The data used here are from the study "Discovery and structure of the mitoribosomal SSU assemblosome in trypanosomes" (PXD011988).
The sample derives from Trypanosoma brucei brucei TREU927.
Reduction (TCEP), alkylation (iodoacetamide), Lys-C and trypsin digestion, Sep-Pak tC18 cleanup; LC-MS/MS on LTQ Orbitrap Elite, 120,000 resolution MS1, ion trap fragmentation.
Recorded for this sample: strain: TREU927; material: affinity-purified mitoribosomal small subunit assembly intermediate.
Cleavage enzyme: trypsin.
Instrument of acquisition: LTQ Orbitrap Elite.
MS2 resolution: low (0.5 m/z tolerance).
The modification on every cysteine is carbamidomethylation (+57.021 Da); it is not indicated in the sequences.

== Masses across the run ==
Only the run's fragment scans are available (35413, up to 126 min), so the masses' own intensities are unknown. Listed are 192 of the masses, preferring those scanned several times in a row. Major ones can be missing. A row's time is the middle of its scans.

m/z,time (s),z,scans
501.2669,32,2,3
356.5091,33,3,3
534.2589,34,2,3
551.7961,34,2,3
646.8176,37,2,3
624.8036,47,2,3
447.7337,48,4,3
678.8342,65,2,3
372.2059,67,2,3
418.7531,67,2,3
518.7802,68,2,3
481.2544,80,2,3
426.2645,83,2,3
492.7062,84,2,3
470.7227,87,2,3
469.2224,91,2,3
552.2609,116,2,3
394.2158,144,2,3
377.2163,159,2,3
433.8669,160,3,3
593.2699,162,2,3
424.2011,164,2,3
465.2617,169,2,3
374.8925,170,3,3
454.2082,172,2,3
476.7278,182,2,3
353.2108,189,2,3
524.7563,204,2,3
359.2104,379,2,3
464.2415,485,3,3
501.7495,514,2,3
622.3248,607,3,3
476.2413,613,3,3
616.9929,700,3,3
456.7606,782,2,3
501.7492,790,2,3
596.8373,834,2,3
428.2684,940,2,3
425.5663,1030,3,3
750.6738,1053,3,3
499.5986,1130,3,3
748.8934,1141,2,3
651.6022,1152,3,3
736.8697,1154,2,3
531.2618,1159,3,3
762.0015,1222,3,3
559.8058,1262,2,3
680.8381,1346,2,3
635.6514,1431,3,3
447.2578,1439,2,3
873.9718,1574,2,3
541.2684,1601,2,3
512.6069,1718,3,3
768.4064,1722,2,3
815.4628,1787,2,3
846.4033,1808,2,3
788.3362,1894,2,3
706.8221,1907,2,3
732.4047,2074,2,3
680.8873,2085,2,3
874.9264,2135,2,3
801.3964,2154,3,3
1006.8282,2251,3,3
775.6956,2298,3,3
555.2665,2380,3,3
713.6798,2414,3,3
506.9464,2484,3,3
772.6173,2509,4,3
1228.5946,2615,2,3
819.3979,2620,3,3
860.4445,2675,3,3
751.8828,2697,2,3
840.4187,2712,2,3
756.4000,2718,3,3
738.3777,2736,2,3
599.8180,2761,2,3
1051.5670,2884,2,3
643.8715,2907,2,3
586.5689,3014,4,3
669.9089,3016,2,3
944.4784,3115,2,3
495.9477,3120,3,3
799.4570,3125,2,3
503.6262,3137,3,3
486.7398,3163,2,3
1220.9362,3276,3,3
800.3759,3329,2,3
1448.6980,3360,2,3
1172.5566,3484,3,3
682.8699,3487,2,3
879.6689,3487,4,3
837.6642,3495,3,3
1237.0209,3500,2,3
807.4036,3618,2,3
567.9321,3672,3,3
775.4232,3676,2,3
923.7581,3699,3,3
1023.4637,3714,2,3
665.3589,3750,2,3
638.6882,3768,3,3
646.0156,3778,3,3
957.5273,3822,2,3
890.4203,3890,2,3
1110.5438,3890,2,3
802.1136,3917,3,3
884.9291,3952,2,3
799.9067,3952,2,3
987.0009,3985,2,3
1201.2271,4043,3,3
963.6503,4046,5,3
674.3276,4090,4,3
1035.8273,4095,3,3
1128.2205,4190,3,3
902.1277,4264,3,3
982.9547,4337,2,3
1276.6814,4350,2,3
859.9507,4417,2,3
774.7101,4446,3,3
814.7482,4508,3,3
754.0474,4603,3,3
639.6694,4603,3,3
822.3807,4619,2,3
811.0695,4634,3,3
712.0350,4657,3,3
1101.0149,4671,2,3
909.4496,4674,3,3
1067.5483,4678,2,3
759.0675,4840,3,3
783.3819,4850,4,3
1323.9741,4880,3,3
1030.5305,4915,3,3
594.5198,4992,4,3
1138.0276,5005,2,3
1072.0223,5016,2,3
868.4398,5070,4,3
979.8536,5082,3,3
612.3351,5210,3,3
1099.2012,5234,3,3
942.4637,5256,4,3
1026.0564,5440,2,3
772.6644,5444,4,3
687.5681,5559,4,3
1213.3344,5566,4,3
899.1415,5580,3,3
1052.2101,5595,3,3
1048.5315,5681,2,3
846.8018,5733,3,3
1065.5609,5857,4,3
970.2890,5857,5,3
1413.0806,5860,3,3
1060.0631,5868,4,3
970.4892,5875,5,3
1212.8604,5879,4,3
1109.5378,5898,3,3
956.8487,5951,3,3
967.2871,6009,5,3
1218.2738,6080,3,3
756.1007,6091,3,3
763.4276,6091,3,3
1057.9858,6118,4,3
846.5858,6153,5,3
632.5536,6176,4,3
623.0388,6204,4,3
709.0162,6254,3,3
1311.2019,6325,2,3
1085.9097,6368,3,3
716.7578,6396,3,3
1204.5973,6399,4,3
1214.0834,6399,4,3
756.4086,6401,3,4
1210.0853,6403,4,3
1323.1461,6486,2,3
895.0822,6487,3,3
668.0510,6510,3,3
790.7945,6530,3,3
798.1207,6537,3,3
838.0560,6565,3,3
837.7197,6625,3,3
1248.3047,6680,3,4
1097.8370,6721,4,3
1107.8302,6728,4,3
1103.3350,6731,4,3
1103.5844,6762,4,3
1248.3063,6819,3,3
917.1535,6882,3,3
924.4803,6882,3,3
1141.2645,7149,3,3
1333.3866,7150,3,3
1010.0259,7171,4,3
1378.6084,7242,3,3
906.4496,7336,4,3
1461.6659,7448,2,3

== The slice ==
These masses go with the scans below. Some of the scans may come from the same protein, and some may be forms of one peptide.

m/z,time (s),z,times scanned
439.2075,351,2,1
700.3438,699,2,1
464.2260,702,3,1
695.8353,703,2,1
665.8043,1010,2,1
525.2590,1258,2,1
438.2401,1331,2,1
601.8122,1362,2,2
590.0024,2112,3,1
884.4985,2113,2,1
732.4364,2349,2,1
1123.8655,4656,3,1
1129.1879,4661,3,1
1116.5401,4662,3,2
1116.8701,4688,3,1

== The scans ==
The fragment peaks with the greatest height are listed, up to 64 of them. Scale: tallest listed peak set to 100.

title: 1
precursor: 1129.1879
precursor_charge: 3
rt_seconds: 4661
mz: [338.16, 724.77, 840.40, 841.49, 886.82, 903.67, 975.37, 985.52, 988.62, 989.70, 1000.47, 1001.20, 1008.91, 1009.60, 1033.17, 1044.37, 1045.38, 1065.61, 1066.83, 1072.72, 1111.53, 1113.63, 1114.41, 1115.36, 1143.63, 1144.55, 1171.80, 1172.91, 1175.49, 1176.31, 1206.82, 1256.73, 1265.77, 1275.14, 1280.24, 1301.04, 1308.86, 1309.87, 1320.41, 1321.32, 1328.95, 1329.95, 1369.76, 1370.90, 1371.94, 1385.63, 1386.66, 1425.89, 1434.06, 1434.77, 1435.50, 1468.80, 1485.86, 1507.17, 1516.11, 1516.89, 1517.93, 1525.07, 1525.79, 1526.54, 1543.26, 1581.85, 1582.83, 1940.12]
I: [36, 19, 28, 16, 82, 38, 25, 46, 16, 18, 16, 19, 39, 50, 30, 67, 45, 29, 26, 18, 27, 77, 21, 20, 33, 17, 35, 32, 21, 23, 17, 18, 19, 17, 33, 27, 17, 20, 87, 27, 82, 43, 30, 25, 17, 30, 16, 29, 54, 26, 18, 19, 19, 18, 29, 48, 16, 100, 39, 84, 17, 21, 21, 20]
Identified fragments: 338.16 (y2); 840.40 (y6); 841.49 (y6 isotope); 985.52 (y26+++); 1008.91 (b19++); 1044.37 (y8); 1045.38 (y8 isotope); 1065.61 (b20++); 1072.72 (y28+++); 1143.63 (y9); 1144.55 (y9 isotope); 1171.80 (b22++); 1175.49 (y20++); 1256.73 (y10); 1280.24 (y22++); 1328.95 (y23++); 1369.76 (y11); 1370.90 (y11 isotope); 1385.63 (b26++ or y24++); 1434.06 (y25++); 1516.11 (b28-H2O++ or b28-NH3++); 1525.07 (b28++); 1581.85 (y13); 1582.83 (y13 isotope)
Call: AVFDSPLPPLPCDGSVNPDLLVGFSHYDYR, carrying a calcium ion in place of two protons (+37.947 Da) at an undetermined site
Confidence: possible
Lower-ranked matches: none
From: Uncharacterized protein (Tb08.30K1.710, Q57TT3), if the peptide is right

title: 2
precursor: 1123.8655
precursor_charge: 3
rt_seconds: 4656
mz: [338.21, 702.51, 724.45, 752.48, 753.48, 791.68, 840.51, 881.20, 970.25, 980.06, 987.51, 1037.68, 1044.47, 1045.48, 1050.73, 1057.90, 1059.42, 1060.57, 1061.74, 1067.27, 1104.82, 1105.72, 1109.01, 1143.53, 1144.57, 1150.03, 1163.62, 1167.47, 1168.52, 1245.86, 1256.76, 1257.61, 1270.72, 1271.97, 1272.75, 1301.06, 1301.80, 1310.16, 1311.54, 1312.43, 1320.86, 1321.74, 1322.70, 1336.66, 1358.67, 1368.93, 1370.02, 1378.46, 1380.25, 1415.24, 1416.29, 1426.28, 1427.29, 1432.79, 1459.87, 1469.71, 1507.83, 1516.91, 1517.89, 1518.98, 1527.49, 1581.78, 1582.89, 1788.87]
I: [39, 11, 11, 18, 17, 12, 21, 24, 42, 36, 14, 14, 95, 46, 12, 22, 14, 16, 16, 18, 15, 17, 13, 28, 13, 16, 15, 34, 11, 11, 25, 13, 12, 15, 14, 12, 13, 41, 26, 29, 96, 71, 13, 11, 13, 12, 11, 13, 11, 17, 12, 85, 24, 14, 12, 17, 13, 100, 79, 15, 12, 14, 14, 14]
Identified fragments: 338.21 (y2); 791.68 (y13++); 840.51 (y6); 970.25 (y17++); 980.06 (y26+++); 987.51 (y7); 1037.68 (b10); 1044.47 (y8); 1045.48 (y8 isotope); 1057.90 (b20++); 1067.27 (y28+++); 1143.53 (y9); 1144.57 (y9 isotope); 1163.62 (b22++); 1167.47 (y20++); 1256.76 (y10 or b24-H2O++); 1271.97 (y22++); 1320.86 (y23++); 1368.93 (b26-H2O++ or y24-NH3++); 1507.83 (b28-H2O++); 1516.91 (b28++); 1581.78 (y13); 1582.89 (y13 isotope); 1788.87 (b17)
Call: AVFDSPLPPLPCDGSVNPDLLVGFSHYDYR with a sodium ion in place of a proton (+21.982 Da); the site is not settled
Confidence: possible
Lower-ranked matches: none
From: Uncharacterized protein (Tb08.30K1.710, Q57TT3), if the peptide is right

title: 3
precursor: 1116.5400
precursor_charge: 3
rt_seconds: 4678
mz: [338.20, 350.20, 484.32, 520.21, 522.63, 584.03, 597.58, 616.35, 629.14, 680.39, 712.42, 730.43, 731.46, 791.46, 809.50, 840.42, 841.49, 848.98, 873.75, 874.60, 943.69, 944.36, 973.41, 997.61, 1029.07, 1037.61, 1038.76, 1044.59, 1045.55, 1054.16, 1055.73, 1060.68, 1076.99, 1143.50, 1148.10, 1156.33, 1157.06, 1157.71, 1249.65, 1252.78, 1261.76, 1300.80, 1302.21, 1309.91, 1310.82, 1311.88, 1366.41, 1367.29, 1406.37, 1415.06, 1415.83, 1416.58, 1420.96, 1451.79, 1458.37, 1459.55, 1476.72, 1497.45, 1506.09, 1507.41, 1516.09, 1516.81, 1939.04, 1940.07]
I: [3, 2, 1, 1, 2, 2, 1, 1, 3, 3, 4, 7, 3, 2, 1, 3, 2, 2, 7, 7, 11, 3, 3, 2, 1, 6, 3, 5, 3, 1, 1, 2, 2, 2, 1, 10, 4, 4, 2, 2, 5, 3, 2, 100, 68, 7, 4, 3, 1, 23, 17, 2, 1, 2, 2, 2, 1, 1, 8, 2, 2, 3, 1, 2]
Identified fragments: 338.20 (y2); 629.14 (y10++); 712.42 (b7-H2O); 730.43 (b7); 731.46 (b7 isotope); 791.46 (y13++); 840.42 (y6); 873.75 (y23+++); 943.69 (y25+++); 1037.61 (b10); 1038.76 (b10 isotope); 1044.59 (y8); 1045.55 (y8 isotope); 1143.50 (y9); 1156.33 (y20++); 1300.80 (y23-H2O++); 1309.91 (y23++); 1366.41 (y24++); 1415.06 (y25++); 1458.37 (y26++); 1506.09 (b28++); 1516.09 (y27++); 1939.04 (y17); 1940.07 (y17 isotope)
Call: AVFDSPLPPLPCDGSVNPDLLVGFSHYDYR
Confidence: probable
Lower-ranked matches: none
From: Uncharacterized protein (Tb08.30K1.710, Q57TT3)

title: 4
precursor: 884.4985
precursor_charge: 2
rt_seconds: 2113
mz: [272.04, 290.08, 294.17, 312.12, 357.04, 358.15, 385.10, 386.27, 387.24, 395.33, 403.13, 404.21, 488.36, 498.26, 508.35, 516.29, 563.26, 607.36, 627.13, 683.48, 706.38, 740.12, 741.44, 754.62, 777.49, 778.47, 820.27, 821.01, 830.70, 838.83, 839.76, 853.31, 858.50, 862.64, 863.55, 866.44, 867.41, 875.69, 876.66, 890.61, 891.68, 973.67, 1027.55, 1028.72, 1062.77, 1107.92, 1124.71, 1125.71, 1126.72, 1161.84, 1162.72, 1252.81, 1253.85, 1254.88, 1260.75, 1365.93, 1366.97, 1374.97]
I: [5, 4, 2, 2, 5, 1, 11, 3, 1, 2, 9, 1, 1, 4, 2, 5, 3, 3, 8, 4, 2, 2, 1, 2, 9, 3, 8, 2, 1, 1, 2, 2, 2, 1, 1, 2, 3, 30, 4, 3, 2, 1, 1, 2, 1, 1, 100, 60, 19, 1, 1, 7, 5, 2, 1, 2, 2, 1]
Identified fragments: 272.04 (b2-H2O); 290.08 (b2); 385.10 (b3-H2O); 386.27 (b3-H2O isotope); 403.13 (b3); 404.21 (b3 isotope); 498.26 (b4-H2O); 508.35 (y4); 516.29 (b4); 607.36 (y5); 627.13 (y11++); 683.48 (y12++); 706.38 (y6); 777.49 (y7); 778.47 (y7 isotope); 820.27 (y14++); 875.69 (precursor-H2O++); 890.61 (y8); 891.68 (y8 isotope); 1124.71 (y10); 1125.71 (y10 isotope); 1252.81 (y11); 1253.85 (y11 isotope); 1260.75 (b11); 1365.93 (y12); 1366.97 (y12 isotope)
Call: ECILKPHLAVVIYGR
Confidence: confident
Lower-ranked matches: none
From: Uncharacterized protein (Tb08.30K1.710, Q57TT3)

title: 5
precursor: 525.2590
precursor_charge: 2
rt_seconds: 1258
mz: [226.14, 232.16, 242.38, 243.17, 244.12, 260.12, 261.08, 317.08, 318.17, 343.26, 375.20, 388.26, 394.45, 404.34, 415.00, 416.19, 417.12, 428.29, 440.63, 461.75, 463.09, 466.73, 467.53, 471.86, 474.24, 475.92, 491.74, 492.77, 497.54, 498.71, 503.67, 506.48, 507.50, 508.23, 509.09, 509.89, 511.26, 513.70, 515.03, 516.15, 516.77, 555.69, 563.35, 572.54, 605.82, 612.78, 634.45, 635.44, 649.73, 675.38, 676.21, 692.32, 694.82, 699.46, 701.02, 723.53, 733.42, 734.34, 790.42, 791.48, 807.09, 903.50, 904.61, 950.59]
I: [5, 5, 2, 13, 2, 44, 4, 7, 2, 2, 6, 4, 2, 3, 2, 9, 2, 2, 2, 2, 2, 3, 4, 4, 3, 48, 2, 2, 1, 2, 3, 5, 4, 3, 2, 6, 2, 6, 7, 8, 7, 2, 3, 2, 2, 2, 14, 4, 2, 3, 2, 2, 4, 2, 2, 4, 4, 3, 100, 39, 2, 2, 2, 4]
Identified fragments: 232.16 (a2); 243.17 (y2-NH3); 260.12 (b2 or y2); 317.08 (b3); 375.20 (y3); 388.26 (a4); 416.19 (b4); 417.12 (b4 isotope); 474.24 (y4); 475.92 (y8++); 516.15 (precursor-H2O++); 634.45 (y5); 635.44 (y5 isotope); 675.38 (b6); 676.21 (b6 isotope); 733.42 (y6); 790.42 (y7); 791.48 (y7 isotope); 903.50 (b8); 950.59 (y8)
Call: VCGVCVDIK
Confidence: confident
Lower-ranked matches: none
From: Uncharacterized protein (Tb08.30K1.710, Q57TT3)

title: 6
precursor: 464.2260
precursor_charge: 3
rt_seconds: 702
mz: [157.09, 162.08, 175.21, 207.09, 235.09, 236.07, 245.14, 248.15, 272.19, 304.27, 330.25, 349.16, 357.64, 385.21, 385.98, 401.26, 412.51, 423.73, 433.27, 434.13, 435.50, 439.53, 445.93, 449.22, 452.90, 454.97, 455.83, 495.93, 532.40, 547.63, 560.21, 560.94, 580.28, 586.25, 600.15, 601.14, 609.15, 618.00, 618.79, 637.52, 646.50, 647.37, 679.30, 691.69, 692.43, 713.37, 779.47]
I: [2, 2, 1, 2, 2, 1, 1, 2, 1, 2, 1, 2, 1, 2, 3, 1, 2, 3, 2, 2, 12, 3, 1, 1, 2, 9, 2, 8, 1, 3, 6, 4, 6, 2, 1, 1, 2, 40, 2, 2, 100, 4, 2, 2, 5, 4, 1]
Identified fragments: 304.27 (y2); 433.27 (y3); 439.53 (y7++); 495.93 (y8++); 560.21 (y9++); 618.00 (y10++); 646.50 (y11++); 713.37 (b7-H2O)
Call: VGDELCGKVEER
Confidence: confident
Lower-ranked matches: none
From: Uncharacterized protein (Tb08.30K1.710, Q57TT3)

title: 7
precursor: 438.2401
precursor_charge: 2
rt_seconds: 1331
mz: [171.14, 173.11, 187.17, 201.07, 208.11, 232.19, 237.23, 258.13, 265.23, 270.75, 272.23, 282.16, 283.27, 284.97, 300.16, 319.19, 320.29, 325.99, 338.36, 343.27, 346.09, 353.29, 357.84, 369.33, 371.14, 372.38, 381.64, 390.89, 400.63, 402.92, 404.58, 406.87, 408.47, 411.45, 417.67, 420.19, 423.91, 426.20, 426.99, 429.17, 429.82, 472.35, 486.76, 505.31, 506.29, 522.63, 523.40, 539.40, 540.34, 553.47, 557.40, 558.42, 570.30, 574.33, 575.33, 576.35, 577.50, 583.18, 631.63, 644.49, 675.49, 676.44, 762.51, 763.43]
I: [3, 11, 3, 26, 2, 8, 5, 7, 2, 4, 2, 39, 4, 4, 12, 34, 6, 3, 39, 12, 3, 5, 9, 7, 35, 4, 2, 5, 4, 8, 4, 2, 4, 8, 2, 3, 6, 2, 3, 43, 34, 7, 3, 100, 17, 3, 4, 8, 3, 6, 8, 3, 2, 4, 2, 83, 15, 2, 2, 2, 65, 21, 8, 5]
Identified fragments: 173.11 (a2); 201.07 (b2); 232.19 (y2); 272.23 (a3); 282.16 (b3-H2O); 300.16 (b3); 319.19 (y3); 338.36 (y6++); 343.27 (a4); 353.29 (b4-H2O); 371.14 (b4); 429.17 (precursor-H2O++); 505.31 (y4); 506.29 (y4 isotope); 539.40 (b5-H2O); 540.34 (b5-H2O isotope); 557.40 (b5); 576.35 (y5); 577.50 (y5 isotope); 644.49 (b6); 675.49 (y6); 676.44 (y6 isotope); 762.51 (y7)
Call: LSVAWSGR
Confidence: confident
Lower-ranked matches: none
From: Uncharacterized protein (Tb08.30K1.710, Q57TT3)

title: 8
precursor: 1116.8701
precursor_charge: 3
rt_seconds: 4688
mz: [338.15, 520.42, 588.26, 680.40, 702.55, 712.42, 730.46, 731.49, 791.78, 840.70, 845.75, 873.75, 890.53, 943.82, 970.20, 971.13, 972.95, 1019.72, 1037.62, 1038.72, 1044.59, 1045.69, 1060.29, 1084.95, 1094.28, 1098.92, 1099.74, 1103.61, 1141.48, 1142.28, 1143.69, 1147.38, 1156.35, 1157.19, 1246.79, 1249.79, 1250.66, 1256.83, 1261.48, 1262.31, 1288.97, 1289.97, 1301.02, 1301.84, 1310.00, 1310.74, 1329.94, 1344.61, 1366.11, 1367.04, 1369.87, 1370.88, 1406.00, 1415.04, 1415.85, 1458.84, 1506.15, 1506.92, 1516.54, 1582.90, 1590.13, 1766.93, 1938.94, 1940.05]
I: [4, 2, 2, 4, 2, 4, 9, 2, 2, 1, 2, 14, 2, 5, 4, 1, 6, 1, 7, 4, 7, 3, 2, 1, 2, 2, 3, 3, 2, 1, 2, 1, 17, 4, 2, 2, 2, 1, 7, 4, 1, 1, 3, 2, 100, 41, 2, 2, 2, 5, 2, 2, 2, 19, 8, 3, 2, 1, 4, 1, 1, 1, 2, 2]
Identified fragments: no assignments
Call: not identified

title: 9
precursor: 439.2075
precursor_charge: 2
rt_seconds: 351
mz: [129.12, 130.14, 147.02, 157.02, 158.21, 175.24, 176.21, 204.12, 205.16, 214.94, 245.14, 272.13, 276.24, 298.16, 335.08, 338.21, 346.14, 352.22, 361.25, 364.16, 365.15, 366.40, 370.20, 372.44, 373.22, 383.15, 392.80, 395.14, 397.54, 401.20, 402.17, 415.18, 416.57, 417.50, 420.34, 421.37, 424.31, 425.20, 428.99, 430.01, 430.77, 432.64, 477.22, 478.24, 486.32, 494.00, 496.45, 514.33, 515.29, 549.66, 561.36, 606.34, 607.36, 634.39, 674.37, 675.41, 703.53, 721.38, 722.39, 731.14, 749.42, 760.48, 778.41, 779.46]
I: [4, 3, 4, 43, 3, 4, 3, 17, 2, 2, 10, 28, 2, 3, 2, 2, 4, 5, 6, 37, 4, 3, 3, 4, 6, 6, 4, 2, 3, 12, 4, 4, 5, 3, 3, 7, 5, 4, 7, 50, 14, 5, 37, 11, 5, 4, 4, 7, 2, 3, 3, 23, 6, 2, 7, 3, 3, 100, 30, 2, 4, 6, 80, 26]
Identified fragments: 157.02 (b2); 204.12 (y2); 272.13 (b3); 346.14 (y3-H2O); 364.16 (y3); 365.15 (y3 isotope); 373.22 (a4); 383.15 (b4-H2O); 401.20 (b4); 402.17 (b4 isotope); 430.01 (precursor-H2O++); 477.22 (y4); 478.24 (y4 isotope); 486.32 (a5); 514.33 (b5); 515.29 (b5 isotope); 606.34 (y5); 607.36 (y5 isotope); 674.37 (b6); 675.41 (b6 isotope); 721.38 (y6); 722.39 (y6 isotope); 778.41 (y7); 779.46 (y7 isotope)
Call: VGDELCGK
Confidence: confident
Lower-ranked matches: none
From: Uncharacterized protein (Tb08.30K1.710, Q57TT3)

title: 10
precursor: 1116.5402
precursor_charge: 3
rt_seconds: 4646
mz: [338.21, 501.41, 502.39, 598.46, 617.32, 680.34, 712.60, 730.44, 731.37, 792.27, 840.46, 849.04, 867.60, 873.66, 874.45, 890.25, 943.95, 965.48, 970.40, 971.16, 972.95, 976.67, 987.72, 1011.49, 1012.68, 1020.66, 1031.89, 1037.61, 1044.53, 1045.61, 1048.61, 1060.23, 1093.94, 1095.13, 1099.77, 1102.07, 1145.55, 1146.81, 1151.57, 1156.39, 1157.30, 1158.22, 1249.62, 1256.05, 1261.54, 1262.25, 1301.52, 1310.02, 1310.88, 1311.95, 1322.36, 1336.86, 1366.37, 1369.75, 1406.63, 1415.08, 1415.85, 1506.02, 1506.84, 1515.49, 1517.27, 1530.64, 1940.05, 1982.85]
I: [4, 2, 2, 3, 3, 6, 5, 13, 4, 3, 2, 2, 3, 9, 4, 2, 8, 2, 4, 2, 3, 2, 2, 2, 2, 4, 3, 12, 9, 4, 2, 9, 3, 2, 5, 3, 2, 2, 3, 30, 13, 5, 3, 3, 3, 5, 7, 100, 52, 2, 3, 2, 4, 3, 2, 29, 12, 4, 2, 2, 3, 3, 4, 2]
Same precursor as scan 3. The peaks in common include that scan's y2, y6, y8, y20++, y23++, y23+++, y24++ and y25++.
Identified fragments: 338.21 (y2); 617.32 (b6); 730.44 (b7); 731.37 (b7 isotope); 840.46 (y6); 873.66 (y23+++); 1037.61 (b10); 1044.53 (y8); 1045.61 (y8 isotope); 1060.23 (y28+++); 1156.39 (y20++); 1310.02 (y23++); 1366.37 (y24++); 1369.75 (y11); 1415.08 (y25++); 1506.02 (b28++)
Call: AVFDSPLPPLPCDGSVNPDLLVGFSHYDYR
Confidence: probable
Lower-ranked matches: none
From: Uncharacterized protein (Tb08.30K1.710, Q57TT3)

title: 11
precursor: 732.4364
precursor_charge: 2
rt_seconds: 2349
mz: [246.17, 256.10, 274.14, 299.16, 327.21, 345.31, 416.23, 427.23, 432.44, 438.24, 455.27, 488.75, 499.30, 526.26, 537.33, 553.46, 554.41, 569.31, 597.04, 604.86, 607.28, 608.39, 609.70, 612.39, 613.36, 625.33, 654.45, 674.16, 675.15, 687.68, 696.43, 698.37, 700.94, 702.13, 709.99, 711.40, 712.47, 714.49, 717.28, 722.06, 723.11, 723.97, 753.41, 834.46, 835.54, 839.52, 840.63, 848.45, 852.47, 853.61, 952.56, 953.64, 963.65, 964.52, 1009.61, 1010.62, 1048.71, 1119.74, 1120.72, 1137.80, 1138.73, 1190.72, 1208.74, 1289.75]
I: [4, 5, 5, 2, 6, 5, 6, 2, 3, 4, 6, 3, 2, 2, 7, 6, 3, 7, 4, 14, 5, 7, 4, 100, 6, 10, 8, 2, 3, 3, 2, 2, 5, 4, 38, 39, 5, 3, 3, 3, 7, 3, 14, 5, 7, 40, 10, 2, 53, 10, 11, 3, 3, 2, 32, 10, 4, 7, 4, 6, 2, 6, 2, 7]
Identified fragments: 274.14 (y2); 299.16 (a4); 345.31 (y3); 416.23 (y4); 427.23 (a5); 438.24 (b5-NH3); 455.27 (b5); 569.31 (y11++); 604.86 (y12++); 607.28 (b7-H2O); 608.39 (b7-NH3); 612.39 (y6); 613.36 (y6 isotope); 625.33 (b7); 654.45 (y13++); 711.40 (y7); 712.47 (y7 isotope); 753.41 (b8); 834.46 (b9-H2O); 835.54 (b9-NH3); 839.52 (y8); 840.63 (y8 isotope); 852.47 (b9); 853.61 (b9 isotope); 952.56 (y9); 953.64 (y9 isotope); 1009.61 (y10); 1010.62 (y10 isotope); 1048.71 (b11); 1119.74 (b12); 1137.80 (y11); 1138.73 (y11 isotope); 1190.72 (b13); 1208.74 (y12); 1289.75 (b14)
Call: GVVAQGLQVPVAAVR
Confidence: confident
Lower-ranked matches: none
From: Uncharacterized protein (Tb08.30K1.710, Q57TT3)

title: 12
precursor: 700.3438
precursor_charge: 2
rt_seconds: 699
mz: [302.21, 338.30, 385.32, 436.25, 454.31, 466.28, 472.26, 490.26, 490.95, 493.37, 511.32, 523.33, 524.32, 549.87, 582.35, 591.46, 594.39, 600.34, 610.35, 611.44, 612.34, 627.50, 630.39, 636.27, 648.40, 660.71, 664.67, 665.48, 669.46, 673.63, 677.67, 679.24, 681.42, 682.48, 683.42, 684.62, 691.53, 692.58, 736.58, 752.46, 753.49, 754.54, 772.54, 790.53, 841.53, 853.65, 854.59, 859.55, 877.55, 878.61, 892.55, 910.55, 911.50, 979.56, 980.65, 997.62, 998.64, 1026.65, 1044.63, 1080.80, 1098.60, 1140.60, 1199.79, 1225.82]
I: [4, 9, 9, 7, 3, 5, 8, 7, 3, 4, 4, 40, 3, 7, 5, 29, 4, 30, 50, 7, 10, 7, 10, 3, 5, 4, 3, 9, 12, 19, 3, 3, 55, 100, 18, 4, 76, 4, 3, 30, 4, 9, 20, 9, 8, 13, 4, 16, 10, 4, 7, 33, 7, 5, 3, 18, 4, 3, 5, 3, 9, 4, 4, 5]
Identified fragments: 302.21 (b3); 338.30 (y2); 385.32 (b4-H2O); 466.28 (y3); 472.26 (b5-H2O); 490.26 (b5); 523.33 (y4); 524.32 (y4 isotope); 549.87 (y11++); 591.46 (y12-H2O++); 600.34 (y12++); 610.35 (y5); 611.44 (y5 isotope); 630.39 (b7-H2O); 648.40 (b7); 681.42 (y6); 691.53 (precursor-H2O++); 752.46 (y7); 753.49 (y7 isotope); 772.54 (b9-H2O); 790.53 (b9); 853.65 (y8); 854.59 (y8 isotope); 859.55 (b10-H2O); 877.55 (b10); 878.61 (b10 isotope); 892.55 (y9-H2O); 910.55 (y9); 911.50 (y9 isotope); 979.56 (y10-H2O); 980.65 (y10-H2O isotope); 997.62 (y10); 998.64 (y10 isotope); 1044.63 (b12-H2O); 1098.60 (y11); 1199.79 (y12)
Call: SLTTSGTAASGQYR
Confidence: confident
Lower-ranked matches: none
From: Uncharacterized protein (Tb08.30K1.710, Q57TT3)

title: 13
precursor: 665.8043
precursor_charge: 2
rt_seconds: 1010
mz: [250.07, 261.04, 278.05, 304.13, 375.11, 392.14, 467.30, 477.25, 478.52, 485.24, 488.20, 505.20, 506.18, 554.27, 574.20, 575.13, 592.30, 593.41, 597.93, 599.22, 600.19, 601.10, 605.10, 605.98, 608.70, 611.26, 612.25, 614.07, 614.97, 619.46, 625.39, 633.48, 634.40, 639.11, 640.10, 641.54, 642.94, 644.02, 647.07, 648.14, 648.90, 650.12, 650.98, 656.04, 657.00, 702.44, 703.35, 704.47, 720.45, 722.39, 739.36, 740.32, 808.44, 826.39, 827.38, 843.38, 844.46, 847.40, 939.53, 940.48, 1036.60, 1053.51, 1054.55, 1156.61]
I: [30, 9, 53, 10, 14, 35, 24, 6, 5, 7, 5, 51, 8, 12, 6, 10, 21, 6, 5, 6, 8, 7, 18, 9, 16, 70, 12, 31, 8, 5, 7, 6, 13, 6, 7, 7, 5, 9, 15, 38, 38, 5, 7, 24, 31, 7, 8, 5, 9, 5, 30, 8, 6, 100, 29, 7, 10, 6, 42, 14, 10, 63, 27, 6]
Identified fragments: 250.07 (a2); 261.04 (b2-NH3); 278.05 (b2); 304.13 (y2); 375.11 (b3-NH3); 392.14 (b3); 467.30 (y3); 477.25 (a4); 488.20 (b4-NH3); 505.20 (b4); 506.18 (b4 isotope); 554.27 (y4); 574.20 (b5-H2O); 592.30 (b5); 608.70 (y10++); 611.26 (y5); 612.25 (y5 isotope); 657.00 (precursor-H2O++); 702.44 (b6-H2O); 703.35 (b6-NH3); 720.45 (b6); 722.39 (y6-NH3); 739.36 (y6); 740.32 (y6 isotope); 808.44 (y7-H2O); 826.39 (y7); 827.38 (y7 isotope); 847.40 (b8-NH3); 939.53 (y8); 940.48 (y8 isotope); 1053.51 (y9); 1054.55 (y9 isotope); 1156.61 (b10)
Call: NYNLSQGSYER
Confidence: confident
Lower-ranked matches: none
From: Uncharacterized protein (Tb08.30K1.710, Q57TT3)

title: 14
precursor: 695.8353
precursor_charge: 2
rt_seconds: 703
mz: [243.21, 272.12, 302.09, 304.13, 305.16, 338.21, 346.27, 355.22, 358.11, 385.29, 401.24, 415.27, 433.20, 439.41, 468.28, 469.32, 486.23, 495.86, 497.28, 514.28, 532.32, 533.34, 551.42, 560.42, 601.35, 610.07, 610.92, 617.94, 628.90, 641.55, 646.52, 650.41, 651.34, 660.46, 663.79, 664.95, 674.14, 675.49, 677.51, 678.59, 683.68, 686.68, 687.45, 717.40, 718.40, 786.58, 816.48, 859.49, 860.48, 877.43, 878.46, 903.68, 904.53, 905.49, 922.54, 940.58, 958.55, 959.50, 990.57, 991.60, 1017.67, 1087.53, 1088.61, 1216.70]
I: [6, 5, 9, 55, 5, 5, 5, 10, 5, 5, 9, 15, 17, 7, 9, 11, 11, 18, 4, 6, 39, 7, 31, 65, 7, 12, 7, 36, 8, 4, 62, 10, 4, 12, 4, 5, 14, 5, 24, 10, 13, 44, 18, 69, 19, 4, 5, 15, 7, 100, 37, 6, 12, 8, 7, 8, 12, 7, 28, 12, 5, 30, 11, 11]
Same neutral mass as scan 6, at another charge and at about the same time. Shared peaks include scan 6's y2, y3, y7++, y8++, y9++, y10++ and y11++.
Identified fragments: 272.12 (b3); 304.13 (y2); 401.24 (b4); 415.27 (y3-H2O); 433.20 (y3); 439.41 (y7++); 486.23 (a5); 495.86 (y8++); 497.28 (b5-NH3); 532.32 (y4); 533.34 (y4 isotope); 551.42 (y9-H2O++); 560.42 (y9++); 617.94 (y10++); 646.52 (y11++); 660.46 (y5); 686.68 (precursor-H2O++); 717.40 (y6); 718.40 (y6 isotope); 859.49 (b8); 877.43 (y7); 878.46 (y7 isotope); 958.55 (b9); 959.50 (b9 isotope); 990.57 (y8); 991.60 (y8 isotope); 1087.53 (b10); 1088.61 (b10 isotope); 1216.70 (b11)
Call: VGDELCGKVEER
Confidence: confident
Lower-ranked matches: none
From: Uncharacterized protein (Tb08.30K1.710, Q57TT3)

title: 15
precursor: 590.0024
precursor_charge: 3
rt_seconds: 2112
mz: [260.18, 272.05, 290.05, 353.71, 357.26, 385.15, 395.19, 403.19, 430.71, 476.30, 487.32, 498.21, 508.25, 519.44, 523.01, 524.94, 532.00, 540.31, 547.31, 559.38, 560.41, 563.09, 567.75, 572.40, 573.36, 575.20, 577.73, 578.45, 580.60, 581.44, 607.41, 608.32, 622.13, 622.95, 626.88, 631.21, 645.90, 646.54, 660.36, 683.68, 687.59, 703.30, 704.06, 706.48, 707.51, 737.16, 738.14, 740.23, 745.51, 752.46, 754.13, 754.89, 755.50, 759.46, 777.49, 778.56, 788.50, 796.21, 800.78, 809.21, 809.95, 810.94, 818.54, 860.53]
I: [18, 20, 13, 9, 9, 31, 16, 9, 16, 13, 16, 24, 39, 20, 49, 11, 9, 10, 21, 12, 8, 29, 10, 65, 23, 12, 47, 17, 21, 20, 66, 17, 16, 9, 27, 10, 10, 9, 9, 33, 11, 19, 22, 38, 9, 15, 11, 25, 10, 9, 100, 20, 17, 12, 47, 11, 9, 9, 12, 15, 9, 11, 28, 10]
Same neutral mass as scan 4, at another charge and at about the same time. Recurring here: scan 4's b2, b3, y4, y5, y6, y7, y11++ and y12++.
Identified fragments: 290.05 (b2); 385.15 (b3-H2O); 395.19 (y3); 403.19 (b3); 508.25 (y4); 523.01 (b9-H2O++); 532.00 (b9++); 563.09 (y10++); 572.40 (b10-H2O++); 607.41 (y5); 608.32 (y5 isotope); 626.88 (y11++); 631.21 (b11++); 683.68 (y12++); 687.59 (b12++); 706.48 (y6); 707.51 (y6 isotope); 740.23 (y13++); 777.49 (y7); 778.56 (y7 isotope)
Call: ECILKPHLAVVIYGR
Confidence: confident
Lower-ranked matches: none
From: Uncharacterized protein (Tb08.30K1.710, Q57TT3)

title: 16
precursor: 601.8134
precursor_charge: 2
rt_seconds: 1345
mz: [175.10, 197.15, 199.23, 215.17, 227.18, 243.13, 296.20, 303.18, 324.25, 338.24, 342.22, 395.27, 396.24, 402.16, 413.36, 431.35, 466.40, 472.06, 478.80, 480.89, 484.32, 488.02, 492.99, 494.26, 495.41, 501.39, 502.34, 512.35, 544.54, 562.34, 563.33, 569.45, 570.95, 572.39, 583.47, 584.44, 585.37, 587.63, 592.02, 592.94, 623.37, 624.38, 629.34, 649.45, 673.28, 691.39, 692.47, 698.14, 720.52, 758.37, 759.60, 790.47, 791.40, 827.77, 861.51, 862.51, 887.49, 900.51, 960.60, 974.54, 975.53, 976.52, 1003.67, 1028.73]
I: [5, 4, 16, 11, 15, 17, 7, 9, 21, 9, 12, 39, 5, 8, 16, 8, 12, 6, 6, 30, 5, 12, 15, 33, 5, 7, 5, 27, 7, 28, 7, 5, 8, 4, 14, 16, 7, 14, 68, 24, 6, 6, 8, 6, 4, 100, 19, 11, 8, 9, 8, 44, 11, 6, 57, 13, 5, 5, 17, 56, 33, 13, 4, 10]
Identified fragments: 175.10 (y1); 215.17 (a2); 243.13 (b2); 303.18 (y2); 324.25 (b3-H2O); 342.22 (b3); 395.27 (b4-H2O); 396.24 (b4-H2O isotope); 413.36 (b4); 431.35 (y7++); 480.89 (y8++); 512.35 (b5); 562.34 (y4); 563.33 (y4 isotope); 623.37 (b6-H2O); 673.28 (y5-H2O); 691.39 (y5); 692.47 (y5 isotope); 790.47 (y6); 791.40 (y6 isotope); 861.51 (y7); 862.51 (y7 isotope); 900.51 (b8); 960.60 (y8)
Call: ELVAVECVQR
Confidence: confident
Lower-ranked matches: none
From: Uncharacterized protein (Tb08.30K1.710, Q57TT3)

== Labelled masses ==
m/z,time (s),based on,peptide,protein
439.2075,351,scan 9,VGDELCGK,Tb08.30K1.710
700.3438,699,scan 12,SLTTSGTAASGQYR,Tb08.30K1.710
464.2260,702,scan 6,VGDELCGKVEER,Tb08.30K1.710
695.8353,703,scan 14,VGDELCGKVEER,Tb08.30K1.710
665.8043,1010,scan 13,NYNLSQGSYER,Tb08.30K1.710
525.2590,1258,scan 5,VCGVCVDIK,Tb08.30K1.710
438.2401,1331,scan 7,LSVAWSGR,Tb08.30K1.710
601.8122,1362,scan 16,ELVAVECVQR,Tb08.30K1.710
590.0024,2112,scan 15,ECILKPHLAVVIYGR,Tb08.30K1.710
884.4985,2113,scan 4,ECILKPHLAVVIYGR,Tb08.30K1.710
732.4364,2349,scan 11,GVVAQGLQVPVAAVR,Tb08.30K1.710
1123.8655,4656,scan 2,AVFDSPLPPLPCDGSVNPDLLVGFSHYDYR with a sodium ion in place of a proton (+21.982 Da) (unlocalised) (only a guess),"Tb08.30K1.710, if the peptide is right"
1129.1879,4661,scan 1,"AVFDSPLPPLPCDGSVNPDLLVGFSHYDYR and a calcium ion in place of two protons (+37.947 Da), position not fixed by the fragments (only a guess)","Tb08.30K1.710, if the peptide is right"
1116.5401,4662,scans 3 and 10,AVFDSPLPPLPCDGSVNPDLLVGFSHYDYR,Tb08.30K1.710
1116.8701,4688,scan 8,unknown,-

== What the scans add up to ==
- Scans 3, 4, 5, 6, 7, 9, 10, 11, 12, 13, 14, 15 and 16: 10 peptides of Uncharacterized protein (Tb08.30K1.710, Q57TT3). These scans cover residues 180-209, 216-238, 250-284, 335-344 and 348-373 of its 585 residues. Scans 1 and 2 may belong here too.